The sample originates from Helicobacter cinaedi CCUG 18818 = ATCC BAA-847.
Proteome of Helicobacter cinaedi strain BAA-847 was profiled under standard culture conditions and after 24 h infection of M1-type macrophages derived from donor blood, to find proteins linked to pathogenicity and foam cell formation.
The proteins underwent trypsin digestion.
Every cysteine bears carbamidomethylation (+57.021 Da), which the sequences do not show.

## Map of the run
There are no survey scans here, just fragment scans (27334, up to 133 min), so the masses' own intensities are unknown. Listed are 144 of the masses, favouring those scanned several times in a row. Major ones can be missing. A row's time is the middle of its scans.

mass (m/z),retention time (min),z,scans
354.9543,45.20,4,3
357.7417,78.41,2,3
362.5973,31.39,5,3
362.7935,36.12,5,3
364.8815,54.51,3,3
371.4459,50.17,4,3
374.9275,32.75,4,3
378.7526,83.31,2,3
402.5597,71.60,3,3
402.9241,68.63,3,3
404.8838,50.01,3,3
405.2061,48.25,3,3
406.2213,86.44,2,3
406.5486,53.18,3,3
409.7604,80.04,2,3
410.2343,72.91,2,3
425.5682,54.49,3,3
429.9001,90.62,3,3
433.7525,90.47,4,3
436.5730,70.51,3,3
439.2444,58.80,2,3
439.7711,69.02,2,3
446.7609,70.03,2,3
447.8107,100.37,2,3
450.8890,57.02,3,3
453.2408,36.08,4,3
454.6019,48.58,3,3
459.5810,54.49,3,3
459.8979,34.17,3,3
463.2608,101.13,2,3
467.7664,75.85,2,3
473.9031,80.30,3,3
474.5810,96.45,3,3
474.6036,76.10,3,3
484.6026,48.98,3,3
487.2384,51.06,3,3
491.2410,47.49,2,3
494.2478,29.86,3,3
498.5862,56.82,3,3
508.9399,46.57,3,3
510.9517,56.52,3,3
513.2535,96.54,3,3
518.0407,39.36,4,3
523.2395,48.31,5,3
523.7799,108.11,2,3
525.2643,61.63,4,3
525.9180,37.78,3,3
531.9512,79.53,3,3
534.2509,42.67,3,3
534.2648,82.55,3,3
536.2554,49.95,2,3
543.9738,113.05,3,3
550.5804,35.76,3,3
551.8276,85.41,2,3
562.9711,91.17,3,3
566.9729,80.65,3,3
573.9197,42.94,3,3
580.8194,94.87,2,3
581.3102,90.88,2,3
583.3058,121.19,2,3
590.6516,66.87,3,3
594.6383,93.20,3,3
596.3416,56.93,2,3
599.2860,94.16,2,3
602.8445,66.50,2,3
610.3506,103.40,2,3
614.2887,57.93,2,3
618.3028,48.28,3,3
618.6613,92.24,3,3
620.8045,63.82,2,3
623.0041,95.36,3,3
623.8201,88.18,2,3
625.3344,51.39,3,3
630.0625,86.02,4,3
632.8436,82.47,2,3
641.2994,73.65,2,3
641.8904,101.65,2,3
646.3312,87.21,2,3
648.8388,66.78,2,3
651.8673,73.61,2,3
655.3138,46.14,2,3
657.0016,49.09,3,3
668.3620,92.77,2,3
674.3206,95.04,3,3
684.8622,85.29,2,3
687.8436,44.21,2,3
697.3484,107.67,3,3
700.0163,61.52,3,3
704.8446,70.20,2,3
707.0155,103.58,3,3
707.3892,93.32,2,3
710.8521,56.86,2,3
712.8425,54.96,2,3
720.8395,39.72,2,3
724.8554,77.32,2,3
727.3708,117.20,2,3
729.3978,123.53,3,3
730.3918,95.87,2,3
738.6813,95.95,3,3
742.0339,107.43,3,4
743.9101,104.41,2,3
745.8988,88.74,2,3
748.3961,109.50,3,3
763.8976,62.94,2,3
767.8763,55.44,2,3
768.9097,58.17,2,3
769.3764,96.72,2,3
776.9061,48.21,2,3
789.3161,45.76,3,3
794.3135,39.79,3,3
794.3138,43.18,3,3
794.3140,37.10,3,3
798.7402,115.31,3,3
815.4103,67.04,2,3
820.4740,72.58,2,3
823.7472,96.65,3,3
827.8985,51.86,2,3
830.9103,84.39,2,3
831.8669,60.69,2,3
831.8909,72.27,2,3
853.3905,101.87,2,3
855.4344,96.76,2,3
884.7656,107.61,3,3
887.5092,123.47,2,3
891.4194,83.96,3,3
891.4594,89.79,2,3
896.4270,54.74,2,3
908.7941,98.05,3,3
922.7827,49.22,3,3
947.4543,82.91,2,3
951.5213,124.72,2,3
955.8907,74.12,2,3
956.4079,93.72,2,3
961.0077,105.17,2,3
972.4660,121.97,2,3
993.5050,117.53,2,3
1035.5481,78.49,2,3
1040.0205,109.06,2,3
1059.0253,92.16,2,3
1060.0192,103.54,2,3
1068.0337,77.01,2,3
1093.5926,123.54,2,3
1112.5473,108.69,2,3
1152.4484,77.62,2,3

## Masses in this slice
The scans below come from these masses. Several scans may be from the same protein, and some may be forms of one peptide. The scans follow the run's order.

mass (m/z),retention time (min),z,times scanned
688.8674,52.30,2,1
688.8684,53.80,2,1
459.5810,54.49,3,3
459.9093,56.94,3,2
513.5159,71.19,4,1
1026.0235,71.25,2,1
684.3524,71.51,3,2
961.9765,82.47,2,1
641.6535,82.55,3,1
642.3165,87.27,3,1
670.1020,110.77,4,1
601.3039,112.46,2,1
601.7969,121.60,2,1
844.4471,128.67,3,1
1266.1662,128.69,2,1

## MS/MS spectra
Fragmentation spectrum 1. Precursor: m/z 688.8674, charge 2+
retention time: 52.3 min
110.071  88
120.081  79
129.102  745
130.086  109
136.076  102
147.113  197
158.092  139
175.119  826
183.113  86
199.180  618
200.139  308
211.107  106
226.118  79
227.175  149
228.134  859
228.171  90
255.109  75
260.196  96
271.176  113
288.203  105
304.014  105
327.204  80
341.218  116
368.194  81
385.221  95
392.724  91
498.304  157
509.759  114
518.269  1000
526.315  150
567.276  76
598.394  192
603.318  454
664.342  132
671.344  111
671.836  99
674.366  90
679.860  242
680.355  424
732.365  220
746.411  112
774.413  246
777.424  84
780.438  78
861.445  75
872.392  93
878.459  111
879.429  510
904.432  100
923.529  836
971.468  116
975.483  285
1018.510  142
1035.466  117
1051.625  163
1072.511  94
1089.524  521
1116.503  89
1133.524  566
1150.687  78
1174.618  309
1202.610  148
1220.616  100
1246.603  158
Top candidate: IIDRFESNNLR (prob. 99%)
From: Nucleoside diphosphate kinase (ndk, A0AAI8MPC8)
Peak labels: 120.081 imm F, 158.092 y1-NH3, 175.119 y1, 199.180 a2, 200.139 internal NL-CO, 227.175 b2, 228.134 internal NL, 271.176 y2-NH3, 288.203 y2, 385.221 y3-NH3, 498.304 b4, 509.759 y8-NH3 2+, 518.269 y8 2+, 603.318 y5, 679.860 precursor-H2O 2+, 680.355 precursor-NH3 2+, 732.365 y6, 774.413 b6, 861.445 b7, 879.429 y7, 975.483 b8, 1018.510 y8-NH3, 1072.511 b9-NH3, 1089.524 b9, 1133.524 y9-NH3, 1174.618 a10, 1202.610 b10

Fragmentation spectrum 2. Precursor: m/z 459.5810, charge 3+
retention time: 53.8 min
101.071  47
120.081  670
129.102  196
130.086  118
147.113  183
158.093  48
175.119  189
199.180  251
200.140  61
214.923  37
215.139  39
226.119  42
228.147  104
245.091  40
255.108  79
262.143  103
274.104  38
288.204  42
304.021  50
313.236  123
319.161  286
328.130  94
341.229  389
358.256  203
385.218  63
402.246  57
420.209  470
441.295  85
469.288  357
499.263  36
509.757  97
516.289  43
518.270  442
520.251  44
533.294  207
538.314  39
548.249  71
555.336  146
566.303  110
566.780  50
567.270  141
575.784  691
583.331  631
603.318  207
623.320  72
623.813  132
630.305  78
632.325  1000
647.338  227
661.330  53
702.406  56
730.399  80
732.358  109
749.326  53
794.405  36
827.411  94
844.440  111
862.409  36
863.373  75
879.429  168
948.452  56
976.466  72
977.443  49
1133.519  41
The same neutral mass as scan 1, in a different charge state. The peaks in common include that scan's y1, y2, y5, y6, y7 and y8 2+.
Top candidate: IIDRFESNNLR (prob. 99%)
From: Nucleoside diphosphate kinase (ndk, A0AAI8MPC8)
Peak labels: 120.081 imm F, 158.093 y1-NH3, 175.119 y1, 199.180 a2, 288.204 y2, 385.218 y3-NH3, 402.246 y3, 499.263 y4-NH3, 509.757 y8-NH3 2+, 516.289 y4, 518.270 y8 2+, 520.251 internal RFES, 548.249 internal DRFE, 566.780 y9-H2O 2+, 567.270 y9-NH3 2+, 575.784 y9 2+, 603.318 y5, 623.320 y10-H2O 2+, 623.813 y10-NH3 2+, 632.325 y10 2+, 732.358 y6, 862.409 y7-NH3, 879.429 y7

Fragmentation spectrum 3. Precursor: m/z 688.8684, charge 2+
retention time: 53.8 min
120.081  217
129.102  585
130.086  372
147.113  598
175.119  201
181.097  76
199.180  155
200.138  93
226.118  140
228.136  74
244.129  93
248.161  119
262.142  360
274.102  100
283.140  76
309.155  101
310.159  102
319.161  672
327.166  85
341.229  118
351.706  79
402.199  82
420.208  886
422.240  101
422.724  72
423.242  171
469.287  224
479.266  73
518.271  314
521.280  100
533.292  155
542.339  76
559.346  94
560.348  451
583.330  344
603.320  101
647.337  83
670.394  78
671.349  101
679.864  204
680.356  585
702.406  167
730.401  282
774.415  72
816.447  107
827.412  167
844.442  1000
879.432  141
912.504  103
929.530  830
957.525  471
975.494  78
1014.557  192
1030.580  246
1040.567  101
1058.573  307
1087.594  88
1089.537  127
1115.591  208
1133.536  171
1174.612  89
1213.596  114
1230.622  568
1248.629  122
The same neutral mass as scan 2, in a different charge state and at about the same time. Recurring here: scan 2's y1, y5, y7 and y8 2+.
Top candidate: IIDRFESNNLR (prob. 99%)
From: Nucleoside diphosphate kinase (ndk, A0AAI8MPC8)
Peak labels: 120.081 imm F, 175.119 y1, 199.180 a2, 518.271 y8 2+, 603.320 y5, 679.864 precursor-H2O 2+, 680.356 precursor-NH3 2+, 774.415 b6, 879.432 y7, 975.494 b8, 1089.537 b9, 1133.536 y9-NH3

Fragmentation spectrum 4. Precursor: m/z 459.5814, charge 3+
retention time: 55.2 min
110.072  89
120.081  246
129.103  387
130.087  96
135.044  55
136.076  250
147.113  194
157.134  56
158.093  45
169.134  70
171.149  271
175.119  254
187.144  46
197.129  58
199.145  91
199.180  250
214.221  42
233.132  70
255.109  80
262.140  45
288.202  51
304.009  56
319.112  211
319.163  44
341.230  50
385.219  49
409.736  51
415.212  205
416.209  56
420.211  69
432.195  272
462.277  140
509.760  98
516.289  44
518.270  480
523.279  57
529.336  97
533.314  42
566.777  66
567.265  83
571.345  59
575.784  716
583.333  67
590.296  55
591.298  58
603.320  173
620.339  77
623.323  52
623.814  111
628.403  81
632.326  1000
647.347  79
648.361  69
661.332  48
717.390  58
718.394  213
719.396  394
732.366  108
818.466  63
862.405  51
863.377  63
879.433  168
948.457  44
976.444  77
Same neutral mass as scan 3, in a different charge state. Shared peaks include that scan's y1, y5, y7 and y8 2+.
Top candidate: IIDRFESNNLR (prob. 99%)
From: Nucleoside diphosphate kinase (ndk, A0AAI8MPC8)
Peak labels: 120.081 imm F, 158.093 y1-NH3, 175.119 y1, 199.180 a2, 288.202 y2, 385.219 y3-NH3, 509.760 y8-NH3 2+, 516.289 y4, 518.270 y8 2+, 566.777 y9-H2O 2+, 567.265 y9-NH3 2+, 575.784 y9 2+, 603.320 y5, 623.323 y10-H2O 2+, 623.814 y10-NH3 2+, 632.326 y10 2+, 732.366 y6, 862.405 y7-NH3, 879.433 y7

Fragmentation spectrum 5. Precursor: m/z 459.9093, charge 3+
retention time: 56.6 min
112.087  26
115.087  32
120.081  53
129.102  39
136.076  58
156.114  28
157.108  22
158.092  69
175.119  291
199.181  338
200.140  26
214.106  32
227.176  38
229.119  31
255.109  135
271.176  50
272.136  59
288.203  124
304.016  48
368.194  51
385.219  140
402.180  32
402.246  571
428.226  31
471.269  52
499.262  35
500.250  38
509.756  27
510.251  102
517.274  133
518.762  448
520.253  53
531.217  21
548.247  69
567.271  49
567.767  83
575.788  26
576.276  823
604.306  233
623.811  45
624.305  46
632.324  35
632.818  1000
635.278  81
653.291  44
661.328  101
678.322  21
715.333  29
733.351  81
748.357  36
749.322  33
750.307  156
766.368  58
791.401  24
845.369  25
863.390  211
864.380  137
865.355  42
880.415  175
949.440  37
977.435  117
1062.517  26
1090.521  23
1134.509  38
Relative to scan 4, the neutral mass is about 0.98 Da heavier. The peaks in common include scan 4's y1 and y2. Shifted by that mass, divided by the ion's charge: that scan's y4 to 517.274, y5 to 604.306, y6 to 733.351, y7 to 880.415, y8 2+ to 518.762.
Top candidate: IIDRFESN[Deamidated]NLR (prob. 98%)
From: Nucleoside diphosphate kinase (ndk, A0AAI8MPC8)
Peak labels: 112.087 imm R-NH3, 120.081 imm F, 157.108 y1-H2O, 158.092 y1-NH3, 175.119 y1, 199.181 a2, 227.176 b2, 229.119 internal ID, 271.176 y2-NH3, 272.136 internal DR, 288.203 y2, 385.219 y3-NH3, 402.246 y3, 499.262 y4-H2O, 500.250 y4-NH3, 509.756 y8-H2O 2+, 510.251 y8-NH3 2+, 517.274 y4, 518.762 y8 2+, 520.253 internal RFES, 548.247 internal DRFE, 567.271 y9-H2O 2+, 567.767 y9-NH3 2+, 576.276 y9 2+, 604.306 y5, 623.811 y10-H2O 2+, 624.305 y10-NH3 2+, 632.818 y10 2+, 715.333 y6-H2O, 733.351 y6, 863.390 y7-NH3, 880.415 y7, 1062.517 a9, 1090.521 b9, 1134.509 y9-NH3

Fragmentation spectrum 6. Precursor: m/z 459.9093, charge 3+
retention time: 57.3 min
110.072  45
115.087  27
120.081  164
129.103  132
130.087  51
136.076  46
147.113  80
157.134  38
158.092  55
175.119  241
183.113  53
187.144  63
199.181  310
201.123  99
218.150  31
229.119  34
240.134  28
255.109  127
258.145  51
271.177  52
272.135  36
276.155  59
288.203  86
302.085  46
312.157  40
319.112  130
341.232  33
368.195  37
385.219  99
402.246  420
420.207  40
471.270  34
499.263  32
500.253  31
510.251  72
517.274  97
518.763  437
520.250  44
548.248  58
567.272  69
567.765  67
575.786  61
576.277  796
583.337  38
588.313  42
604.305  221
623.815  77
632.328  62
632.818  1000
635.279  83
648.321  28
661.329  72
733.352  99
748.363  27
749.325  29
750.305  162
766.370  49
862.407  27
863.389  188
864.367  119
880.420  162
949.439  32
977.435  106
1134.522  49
The same precursor as scan 5. Shared peaks include scan 5's y3, y4, y5, y6, y7, y8 2+, y9 2+ and y10 2+.
Top candidate: IIDRFESN[Deamidated]NLR (prob. 99%)
From: Nucleoside diphosphate kinase (ndk, A0AAI8MPC8)
Peak labels: 120.081 imm F, 158.092 y1-NH3, 175.119 y1, 199.181 a2, 201.123 internal ID-CO, 229.119 internal ID, 271.177 y2-NH3, 272.135 internal DR, 288.203 y2, 385.219 y3-NH3, 402.246 y3, 499.263 y4-H2O, 510.251 y8-NH3 2+, 517.274 y4, 518.763 y8 2+, 520.250 internal RFES, 548.248 internal DRFE, 567.272 y9-H2O 2+, 567.765 y9-NH3 2+, 576.277 y9 2+, 604.305 y5, 623.815 y10-H2O 2+, 632.818 y10 2+, 733.352 y6, 862.407 y7-H2O, 863.389 y7-NH3, 880.420 y7, 1134.522 y9-NH3

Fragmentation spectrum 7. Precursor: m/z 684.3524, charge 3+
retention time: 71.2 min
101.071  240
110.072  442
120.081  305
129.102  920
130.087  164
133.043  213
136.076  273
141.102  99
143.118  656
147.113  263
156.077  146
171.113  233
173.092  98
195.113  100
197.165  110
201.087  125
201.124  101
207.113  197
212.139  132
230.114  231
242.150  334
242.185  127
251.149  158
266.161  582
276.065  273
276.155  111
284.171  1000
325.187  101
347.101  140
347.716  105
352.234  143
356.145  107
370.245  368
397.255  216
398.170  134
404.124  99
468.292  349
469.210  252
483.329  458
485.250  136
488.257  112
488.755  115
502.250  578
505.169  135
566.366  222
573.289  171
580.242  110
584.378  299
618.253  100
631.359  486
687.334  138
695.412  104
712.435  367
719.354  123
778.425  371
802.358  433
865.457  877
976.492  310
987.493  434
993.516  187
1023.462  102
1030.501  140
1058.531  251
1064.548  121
Top candidate: KLQLTQCDAQSFYAIHK (prob. 99%)
From: Nucleoside diphosphate kinase (ndk, A0AAI8MPC8)
Peak labels: 101.071 imm Q, 110.072 imm H, 120.081 imm F, 129.102 y1-H2O, 130.087 y1-NH3, 133.043 imm C(cam), 136.076 imm Y, 147.113 y1, 230.114 internal TQ, 242.150 internal LQ, 242.185 b2, 251.149 internal IH, 266.161 y2-H2O, 276.065 internal CD, 284.171 y2, 347.101 internal CDA, 347.716 b6-H2O 2+, 352.234 b3-H2O, 370.245 b3, 397.255 y3, 398.170 internal SFY, 404.124 internal QCD, 468.292 y4, 469.210 internal SFYA, 483.329 b4, 485.250 b8-H2O 2+, 488.257 y8-H2O 2+, 488.755 y8-H2O 2+ 13C, 505.169 internal TQCD, 566.366 b5-H2O, 584.378 b5, 631.359 y5, 695.412 b6-NH3, 712.435 b6, 778.425 y6, 865.457 y7, 976.492 y8-NH3, 987.493 b8, 993.516 y8, 1058.531 b9, 1064.548 y9

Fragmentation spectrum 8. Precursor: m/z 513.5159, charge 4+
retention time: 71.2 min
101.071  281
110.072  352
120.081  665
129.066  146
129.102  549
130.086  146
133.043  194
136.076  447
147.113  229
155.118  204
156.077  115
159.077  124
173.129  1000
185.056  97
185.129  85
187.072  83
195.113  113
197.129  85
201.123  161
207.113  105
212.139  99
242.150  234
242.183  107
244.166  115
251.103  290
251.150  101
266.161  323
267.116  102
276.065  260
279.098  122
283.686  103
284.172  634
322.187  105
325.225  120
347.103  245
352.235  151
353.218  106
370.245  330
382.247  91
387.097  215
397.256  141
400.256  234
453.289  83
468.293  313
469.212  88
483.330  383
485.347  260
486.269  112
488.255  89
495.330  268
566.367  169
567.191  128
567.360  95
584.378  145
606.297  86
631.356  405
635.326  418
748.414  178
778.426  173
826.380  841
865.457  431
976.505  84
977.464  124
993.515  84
Same neutral mass as scan 7, in a different charge state and at about the same time. Shared peaks include that scan's y1, y2, y3, y4, y5, y6, y7 and y8.
Top candidate: KLQLTQCDAQSFYAIHK (prob. 99%)
From: Nucleoside diphosphate kinase (ndk, A0AAI8MPC8)
Peak labels: 101.071 imm Q, 110.072 imm H, 120.081 imm F, 129.102 y1-H2O, 130.086 y1-NH3, 133.043 imm C(cam), 136.076 imm Y, 147.113 y1, 159.077 internal DA-CO, 185.129 internal AI, 187.072 internal DA, 242.150 internal LQ, 242.183 b2, 251.150 internal IH, 266.161 y2-H2O, 276.065 internal CD, 283.686 b5-H2O 2+, 284.172 y2, 322.187 internal AIH, 347.103 internal CDA, 352.235 b3-H2O, 353.218 b3-NH3, 370.245 b3, 397.256 y3, 468.293 y4, 469.212 internal SFYA, 483.330 b4, 488.255 y8-H2O 2+, 566.367 b5-H2O, 584.378 b5, 631.356 y5, 778.426 y6, 865.457 y7, 993.515 y8

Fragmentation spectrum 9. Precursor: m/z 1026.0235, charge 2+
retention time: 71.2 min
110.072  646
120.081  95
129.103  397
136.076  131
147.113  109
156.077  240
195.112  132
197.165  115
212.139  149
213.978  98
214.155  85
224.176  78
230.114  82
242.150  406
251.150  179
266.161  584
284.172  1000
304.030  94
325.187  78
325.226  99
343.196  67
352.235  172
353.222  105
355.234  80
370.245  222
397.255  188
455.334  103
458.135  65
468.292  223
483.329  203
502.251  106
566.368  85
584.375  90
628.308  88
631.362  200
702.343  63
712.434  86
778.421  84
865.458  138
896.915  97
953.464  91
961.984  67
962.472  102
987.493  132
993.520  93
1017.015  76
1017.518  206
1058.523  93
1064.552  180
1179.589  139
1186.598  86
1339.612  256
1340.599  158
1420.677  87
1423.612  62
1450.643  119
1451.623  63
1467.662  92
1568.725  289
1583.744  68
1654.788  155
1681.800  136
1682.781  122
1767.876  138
The same neutral mass as scan 8, at another charge and at about the same time. Recurring here: scan 8's y1, y2, y3, y4, y5, y6, y7 and y8.
Top candidate: KLQLTQCDAQSFYAIHK (prob. 99%)
From: Nucleoside diphosphate kinase (ndk, A0AAI8MPC8)
Peak labels: 110.072 imm H, 120.081 imm F, 129.103 y1-H2O, 136.076 imm Y, 147.113 y1, 214.155 internal LQ-CO, 224.176 b2-H2O, 230.114 internal TQ, 242.150 internal LQ, 251.150 internal IH, 266.161 y2-H2O, 284.172 y2, 325.187 internal QLT-H2O, 343.196 internal QLT, 352.235 b3-H2O, 353.222 b3-NH3, 355.234 internal LQL, 370.245 b3, 397.255 y3, 455.334 a4, 468.292 y4, 483.329 b4, 566.368 b5-H2O, 584.375 b5, 628.308 b11-H2O 2+, 631.362 y5, 702.343 b12-NH3 2+, 712.434 b6, 778.421 y6, 865.458 y7, 896.915 y15-NH3 2+, 953.464 y16-NH3 2+, 961.984 y16 2+, 987.493 b8, 993.520 y8, 1017.015 precursor-H2O 2+, 1017.518 precursor-NH3 2+, 1058.523 b9, 1064.552 y9, 1179.589 y10, 1186.598 b10, 1339.612 y11, 1420.677 b12, 1450.643 y12-NH3, 1467.662 y12, 1568.725 y13, 1583.744 b13, 1654.788 b14, 1681.800 y14, 1767.876 b15

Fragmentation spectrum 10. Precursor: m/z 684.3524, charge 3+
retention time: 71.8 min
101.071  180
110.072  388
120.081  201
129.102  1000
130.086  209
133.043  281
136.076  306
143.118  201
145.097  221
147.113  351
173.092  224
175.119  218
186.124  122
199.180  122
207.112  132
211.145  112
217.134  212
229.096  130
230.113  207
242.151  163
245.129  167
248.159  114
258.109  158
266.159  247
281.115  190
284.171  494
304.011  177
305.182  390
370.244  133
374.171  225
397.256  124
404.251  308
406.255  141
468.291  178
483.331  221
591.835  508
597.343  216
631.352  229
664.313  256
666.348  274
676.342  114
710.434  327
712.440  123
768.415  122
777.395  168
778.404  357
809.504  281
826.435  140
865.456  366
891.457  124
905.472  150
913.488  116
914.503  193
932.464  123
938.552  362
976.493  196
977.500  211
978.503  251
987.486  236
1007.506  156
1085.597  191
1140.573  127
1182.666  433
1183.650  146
Same precursor as scan 7. Recurring here: that scan's b6, b8, y1, y2, y3, y4, y5 and y7.
Top candidate: KLQLTQCDAQSFYAIHK (prob. 99%)
From: Nucleoside diphosphate kinase (ndk, A0AAI8MPC8)
Peak labels: 101.071 imm Q, 110.072 imm H, 120.081 imm F, 129.102 y1-H2O, 130.086 y1-NH3, 133.043 imm C(cam), 136.076 imm Y, 147.113 y1, 266.159 y2-H2O, 284.171 y2, 370.244 b3, 397.256 y3, 468.291 y4, 483.331 b4, 631.352 y5, 712.440 b6, 865.456 y7, 976.493 y8-NH3, 977.500 y8-NH3 13C, 978.503 y8-NH3 13C2, 987.486 b8

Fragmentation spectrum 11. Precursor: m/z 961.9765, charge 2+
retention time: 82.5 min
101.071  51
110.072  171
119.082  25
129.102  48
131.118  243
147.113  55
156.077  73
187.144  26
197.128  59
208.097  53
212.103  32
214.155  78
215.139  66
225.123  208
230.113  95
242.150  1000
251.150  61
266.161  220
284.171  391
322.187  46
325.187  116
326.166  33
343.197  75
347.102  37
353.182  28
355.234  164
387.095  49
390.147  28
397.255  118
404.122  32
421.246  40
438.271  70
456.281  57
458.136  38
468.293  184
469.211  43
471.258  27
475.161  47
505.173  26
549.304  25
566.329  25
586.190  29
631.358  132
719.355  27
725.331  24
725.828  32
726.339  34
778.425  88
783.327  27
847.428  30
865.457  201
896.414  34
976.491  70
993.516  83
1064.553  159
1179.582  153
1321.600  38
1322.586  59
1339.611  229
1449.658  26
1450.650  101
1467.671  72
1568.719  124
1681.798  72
Relative to scan 9, this peptide measures about 128.09 Da lighter. The peaks in common include scan 9's y7, y8, y9, y10, y11, y12, y13 and y14. Shifted by that mass: scan 9's b3 to 242.150 (b2 here), b4 to 355.234 (b3 here), b5 to 456.281 (b4 here).
Top candidate: LQLTQCDAQSFYAIHK (prob. 99%)
From: Nucleoside diphosphate kinase (ndk, A0AAI8MPC8)
Peak labels: 101.071 imm Q, 110.072 imm H, 129.102 y1-H2O, 147.113 y1, 187.144 internal LT-CO, 197.128 internal LT-H2O, 212.103 internal TQ-H2O, 214.155 a2, 215.139 internal LT, 225.123 b2-NH3, 230.113 internal TQ, 242.150 b2, 251.150 internal IH, 266.161 y2-H2O, 284.171 y2, 322.187 internal AIH, 325.187 internal QLT-H2O, 343.197 internal QLT, 347.102 internal CDA, 355.234 b3, 390.147 internal TQC, 397.255 y3, 404.122 internal QCD, 438.271 b4-H2O, 456.281 b4, 468.293 y4, 469.211 internal SFYA, 471.258 internal QLTQ, 475.161 internal QCDA, 505.173 internal TQCD, 566.329 b5-H2O, 631.358 y5, 725.331 y12-H2O 2+, 725.828 y12-NH3 2+, 778.425 y6, 865.457 y7, 976.491 y8-NH3, 993.516 y8, 1064.553 y9, 1179.582 y10, 1321.600 y11-H2O, 1322.586 y11-NH3, 1339.611 y11, 1449.658 y12-H2O, 1450.650 y12-NH3, 1467.671 y12, 1568.719 y13, 1681.798 y14

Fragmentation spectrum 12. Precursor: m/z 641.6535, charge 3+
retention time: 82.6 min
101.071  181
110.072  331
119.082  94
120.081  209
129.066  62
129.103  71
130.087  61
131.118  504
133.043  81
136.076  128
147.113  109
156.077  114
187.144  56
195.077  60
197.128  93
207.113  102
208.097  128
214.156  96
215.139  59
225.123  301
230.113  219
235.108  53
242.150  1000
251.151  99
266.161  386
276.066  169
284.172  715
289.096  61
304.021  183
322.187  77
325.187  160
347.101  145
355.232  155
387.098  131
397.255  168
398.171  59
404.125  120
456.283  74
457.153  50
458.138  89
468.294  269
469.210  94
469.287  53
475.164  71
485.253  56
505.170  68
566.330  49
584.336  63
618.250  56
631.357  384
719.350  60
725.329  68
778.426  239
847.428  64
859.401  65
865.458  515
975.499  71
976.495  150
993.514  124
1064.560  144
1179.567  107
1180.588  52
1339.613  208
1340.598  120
Same neutral mass as scan 11, at another charge and at about the same time. The peaks in common include that scan's y4, y5, y6, y7, y8, y9, y10 and y11.
Top candidate: LQLTQCDAQSFYAIHK (prob. 99%)
From: Nucleoside diphosphate kinase (ndk, A0AAI8MPC8)
Peak labels: 101.071 imm Q, 110.072 imm H, 120.081 imm F, 129.103 y1-H2O, 130.087 y1-NH3, 133.043 imm C(cam), 136.076 imm Y, 147.113 y1, 187.144 internal LT-CO, 197.128 internal LT-H2O, 207.113 internal SF-CO, 214.156 a2, 215.139 internal LT, 225.123 b2-NH3, 230.113 internal TQ, 235.108 internal SF, 242.150 b2, 251.151 internal IH, 266.161 y2-H2O, 276.066 internal CD, 284.172 y2, 289.096 internal QC, 322.187 internal AIH, 347.101 internal CDA, 355.232 b3, 397.255 y3, 398.171 internal SFY, 404.125 internal QCD, 456.283 b4, 468.294 y4, 469.210 internal SFYA, 475.164 internal QCDA, 485.253 internal YAIH, 505.170 internal TQCD, 566.330 b5-H2O, 584.336 b5, 631.357 y5, 725.329 y12-H2O 2+, 778.426 y6, 859.401 b7, 865.458 y7, 975.499 y8-H2O, 976.495 y8-NH3, 993.514 y8, 1064.560 y9, 1179.567 y10, 1339.613 y11

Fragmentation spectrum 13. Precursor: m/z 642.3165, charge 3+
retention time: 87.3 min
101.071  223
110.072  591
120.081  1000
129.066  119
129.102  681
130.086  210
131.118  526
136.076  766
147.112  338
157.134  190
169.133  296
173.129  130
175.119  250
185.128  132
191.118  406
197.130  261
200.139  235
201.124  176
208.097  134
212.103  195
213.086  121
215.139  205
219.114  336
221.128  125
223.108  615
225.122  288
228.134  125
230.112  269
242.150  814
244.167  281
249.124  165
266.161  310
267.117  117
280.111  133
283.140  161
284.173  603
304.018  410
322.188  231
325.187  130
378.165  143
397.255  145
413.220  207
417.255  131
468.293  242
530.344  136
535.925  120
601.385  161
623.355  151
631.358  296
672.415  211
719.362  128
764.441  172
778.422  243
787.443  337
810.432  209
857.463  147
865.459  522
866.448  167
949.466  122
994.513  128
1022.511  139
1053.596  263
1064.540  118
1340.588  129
Top candidate: LQLTQCDAQ[Deamidated]SFYAIHK via the M+1 peak (prob. 70%); LQLTQ[Deamidated]CDAQSFYAIHK via the M+1 peak (prob. 20%)
From: Nucleoside diphosphate kinase (ndk, A0AAI8MPC8)
Peak labels, taking the likeliest candidate: 101.071 imm Q, 110.072 imm H, 120.081 imm F, 129.102 y1-H2O, 130.086 y1-NH3, 136.076 imm Y, 147.112 y1, 225.122 b2-NH3, 242.150 b2, 266.161 y2-H2O, 284.173 y2, 322.188 internal AIH, 397.255 y3, 468.293 y4, 631.358 y5, 778.422 y6, 865.459 y7, 994.513 y8, 1340.588 y11

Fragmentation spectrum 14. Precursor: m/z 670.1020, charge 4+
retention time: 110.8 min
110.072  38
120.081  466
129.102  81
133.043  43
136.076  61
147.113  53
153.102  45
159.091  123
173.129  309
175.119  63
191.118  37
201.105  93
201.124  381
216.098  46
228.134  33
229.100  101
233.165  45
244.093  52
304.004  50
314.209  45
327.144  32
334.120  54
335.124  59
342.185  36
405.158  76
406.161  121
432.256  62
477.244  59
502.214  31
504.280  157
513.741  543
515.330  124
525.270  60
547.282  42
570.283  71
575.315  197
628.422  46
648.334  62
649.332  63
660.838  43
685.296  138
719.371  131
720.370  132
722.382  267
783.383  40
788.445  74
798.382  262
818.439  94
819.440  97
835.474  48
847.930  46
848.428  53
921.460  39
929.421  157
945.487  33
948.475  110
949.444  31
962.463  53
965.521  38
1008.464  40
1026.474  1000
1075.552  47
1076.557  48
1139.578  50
Top candidate: none found
Seems to contain ions of: AFKENEIELLVATDVASR/3 at m/z 669.03, with 175.119 y1, 432.256 y4, 547.282 y5, 648.334 y6, 719.371 y7, 818.439 y8

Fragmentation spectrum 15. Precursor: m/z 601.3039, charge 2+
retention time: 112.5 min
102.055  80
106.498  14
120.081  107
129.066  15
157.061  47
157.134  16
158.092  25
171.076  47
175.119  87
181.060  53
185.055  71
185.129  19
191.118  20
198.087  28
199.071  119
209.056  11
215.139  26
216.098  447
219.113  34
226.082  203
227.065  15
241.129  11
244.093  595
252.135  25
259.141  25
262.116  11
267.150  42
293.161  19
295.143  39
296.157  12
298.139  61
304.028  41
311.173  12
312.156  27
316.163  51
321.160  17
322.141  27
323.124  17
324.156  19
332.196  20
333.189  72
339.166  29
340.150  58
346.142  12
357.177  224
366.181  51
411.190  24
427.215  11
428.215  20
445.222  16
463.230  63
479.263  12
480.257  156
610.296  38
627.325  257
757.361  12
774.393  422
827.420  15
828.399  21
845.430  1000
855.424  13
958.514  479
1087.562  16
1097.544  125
Top candidate: NEIAFFFGTR (prob. 99%)
From: Nucleoside diphosphate kinase (ndk, A0AAI8MPC8)
Peak labels: 102.055 imm E, 120.081 imm F, 157.134 internal IA-CO, 158.092 y1-NH3, 175.119 y1, 185.129 internal IA, 191.118 internal AF-CO, 216.098 a2, 219.113 internal AF, 226.082 b2-H2O, 227.065 b2-NH3, 244.093 b2, 259.141 y2-NH3, 267.150 internal FF-CO, 295.143 internal FF, 316.163 y3-NH3, 332.196 internal IAF, 333.189 y3, 339.166 b3-H2O, 340.150 b3-NH3, 357.177 b3, 366.181 internal AFF, 411.190 b4-NH3, 428.215 b4, 463.230 y4-NH3, 479.263 internal IAFF, 480.257 y4, 610.296 y5-NH3, 627.325 y5, 757.361 y6-NH3, 774.393 y6, 827.420 y7-H2O, 828.399 y7-NH3, 845.430 y7, 958.514 y8, 1087.562 y9

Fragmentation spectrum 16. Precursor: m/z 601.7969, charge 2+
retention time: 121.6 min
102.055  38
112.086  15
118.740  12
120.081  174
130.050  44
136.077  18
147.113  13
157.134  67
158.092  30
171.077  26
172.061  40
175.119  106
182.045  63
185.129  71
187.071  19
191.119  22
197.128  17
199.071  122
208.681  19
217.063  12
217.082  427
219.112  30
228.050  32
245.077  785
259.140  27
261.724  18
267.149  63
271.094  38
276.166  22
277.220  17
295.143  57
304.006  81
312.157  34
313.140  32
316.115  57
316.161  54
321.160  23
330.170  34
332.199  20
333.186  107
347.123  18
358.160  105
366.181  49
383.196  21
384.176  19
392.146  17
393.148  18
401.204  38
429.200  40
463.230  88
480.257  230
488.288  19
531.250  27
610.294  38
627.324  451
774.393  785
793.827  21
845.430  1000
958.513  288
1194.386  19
Against scan 15, the neutral mass is about 0.99 Da heavier. Recurring here: scan 15's y1, y3, y4, y5, y6, y7 and y8. Moved by the same mass: scan 15's b2 to 245.077, b3 to 358.160, b4 to 429.200.
Top candidate: N[Deamidated]EIAFFFGTR (prob. 95%)
From: Nucleoside diphosphate kinase (ndk, A0AAI8MPC8)
Peak labels: 102.055 imm E, 112.086 imm R-NH3, 120.081 imm F, 157.134 internal IA-CO, 158.092 y1-NH3, 175.119 y1, 185.129 internal IA, 191.119 internal AF-CO, 217.082 a2, 219.112 internal AF, 228.050 b2-NH3, 245.077 b2, 259.140 y2-NH3, 267.149 internal FF-CO, 276.166 y2, 295.143 internal FF, 316.161 y3-NH3, 330.170 a3, 332.199 internal IAF, 333.186 y3, 358.160 b3, 366.181 internal AFF, 401.204 a4, 429.200 b4, 463.230 y4-NH3, 480.257 y4, 610.294 y5-NH3, 627.324 y5, 774.393 y6, 845.430 y7, 958.513 y8

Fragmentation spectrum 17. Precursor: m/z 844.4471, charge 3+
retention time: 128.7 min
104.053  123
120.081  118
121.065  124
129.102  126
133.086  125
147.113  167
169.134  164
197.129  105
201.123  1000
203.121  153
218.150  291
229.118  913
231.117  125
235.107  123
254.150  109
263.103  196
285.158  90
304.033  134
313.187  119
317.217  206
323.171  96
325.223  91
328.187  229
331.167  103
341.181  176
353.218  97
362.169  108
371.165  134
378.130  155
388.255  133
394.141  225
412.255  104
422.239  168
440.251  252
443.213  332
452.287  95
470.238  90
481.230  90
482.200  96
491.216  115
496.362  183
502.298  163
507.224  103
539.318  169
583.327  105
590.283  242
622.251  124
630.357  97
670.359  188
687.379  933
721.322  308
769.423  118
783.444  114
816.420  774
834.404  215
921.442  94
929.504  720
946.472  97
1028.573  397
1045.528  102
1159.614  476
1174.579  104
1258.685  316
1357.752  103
Top candidate: DLVDFMISGPVVVMVLEGQNAVAK (prob. 99%)
From: Nucleoside diphosphate kinase (ndk, A0AAI8MPC8)
Peak labels: 104.053 imm M, 120.081 imm F, 129.102 y1-H2O, 147.113 y1, 169.134 internal PV-CO, 197.129 internal PV, 201.123 a2, 203.121 internal VM-CO, 218.150 y2, 229.118 b2, 231.117 internal VM, 235.107 internal DF-CO, 254.150 internal GPV, 263.103 internal DF, 285.158 internal NAV, 317.217 y3, 328.187 b3, 341.181 internal SGPV, 353.218 internal GPVV, 362.169 internal VDF, 371.165 internal GQNA, 388.255 y4, 394.141 internal DFM, 443.213 b4, 502.298 y5, 507.224 internal DFMI, 590.283 b5, 630.357 y6, 687.379 y7, 721.322 b6, 816.420 y8, 834.404 b7, 921.442 b8, 929.504 y9, 1028.573 y10, 1159.614 y11, 1174.579 b11, 1258.685 y12, 1357.752 y13

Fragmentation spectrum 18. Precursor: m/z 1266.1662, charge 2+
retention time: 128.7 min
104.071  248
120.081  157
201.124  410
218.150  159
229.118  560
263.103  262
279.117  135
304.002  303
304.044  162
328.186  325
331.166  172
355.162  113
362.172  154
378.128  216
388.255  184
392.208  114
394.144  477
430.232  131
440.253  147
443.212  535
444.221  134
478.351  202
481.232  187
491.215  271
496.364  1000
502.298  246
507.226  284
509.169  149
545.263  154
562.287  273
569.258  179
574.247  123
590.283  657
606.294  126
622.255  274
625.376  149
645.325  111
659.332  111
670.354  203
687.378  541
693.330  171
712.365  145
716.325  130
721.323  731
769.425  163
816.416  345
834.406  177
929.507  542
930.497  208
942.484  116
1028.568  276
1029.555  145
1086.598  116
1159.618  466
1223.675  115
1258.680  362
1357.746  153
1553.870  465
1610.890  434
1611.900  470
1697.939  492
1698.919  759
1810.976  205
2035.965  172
Same neutral mass as scan 17, at another charge and at about the same time. Shared peaks include scan 17's y5, y7, y8, y9, y10, y11, y12 and y13.
Top candidate: DLVDFMISGPVVVMVLEGQNAVAK (prob. 99%)
From: Nucleoside diphosphate kinase (ndk, A0AAI8MPC8)
Peak labels: 120.081 imm F, 201.124 a2, 218.150 y2, 229.118 b2, 263.103 internal DF, 279.117 internal FM, 328.186 b3, 362.172 internal VDF, 388.255 y4, 394.144 internal DFM, 443.212 b4, 502.298 y5, 507.226 internal DFMI, 562.287 a5, 590.283 b5, 625.376 internal PVVVMV, 670.354 y7-NH3, 687.378 y7, 693.330 a6, 721.323 b6, 816.416 y8, 834.406 b7, 929.507 y9, 1028.568 y10, 1159.618 y11, 1258.680 y12, 1357.746 y13, 1553.870 y15, 1610.890 y16, 1611.900 y16 13C, 1697.939 y17

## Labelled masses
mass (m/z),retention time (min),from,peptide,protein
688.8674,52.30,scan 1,IIDRFESNNLR,ndk
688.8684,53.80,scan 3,IIDRFESNNLR,ndk
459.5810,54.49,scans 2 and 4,IIDRFESNNLR,ndk
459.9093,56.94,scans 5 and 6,IIDRFESN[Deamidated]NLR,ndk
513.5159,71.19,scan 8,KLQLTQCDAQSFYAIHK,ndk
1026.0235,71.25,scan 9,KLQLTQCDAQSFYAIHK,ndk
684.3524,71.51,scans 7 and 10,KLQLTQCDAQSFYAIHK,ndk
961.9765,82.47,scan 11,LQLTQCDAQSFYAIHK,ndk
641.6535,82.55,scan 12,LQLTQCDAQSFYAIHK,ndk
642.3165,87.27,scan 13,LQLTQCDAQ[Deamidated]SFYAIHK via the M+1 peak (uncertain),ndk
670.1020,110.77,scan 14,unknown,-
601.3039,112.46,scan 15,NEIAFFFGTR,ndk
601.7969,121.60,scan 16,N[Deamidated]EIAFFFGTR,ndk
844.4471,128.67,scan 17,DLVDFMISGPVVVMVLEGQNAVAK,ndk
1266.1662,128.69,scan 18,DLVDFMISGPVVVMVLEGQNAVAK,ndk

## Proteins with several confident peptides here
- Scans 1, 2, 3, 4, 5, 6, 7, 8, 9, 10, 11, 12, 13, 15, 16, 17 and 18: 5 peptides of Nucleoside diphosphate kinase (ndk, A0AAI8MPC8). These scans cover residues 21-31, 37-53, 60-83 and 125-134 of its 137 residues.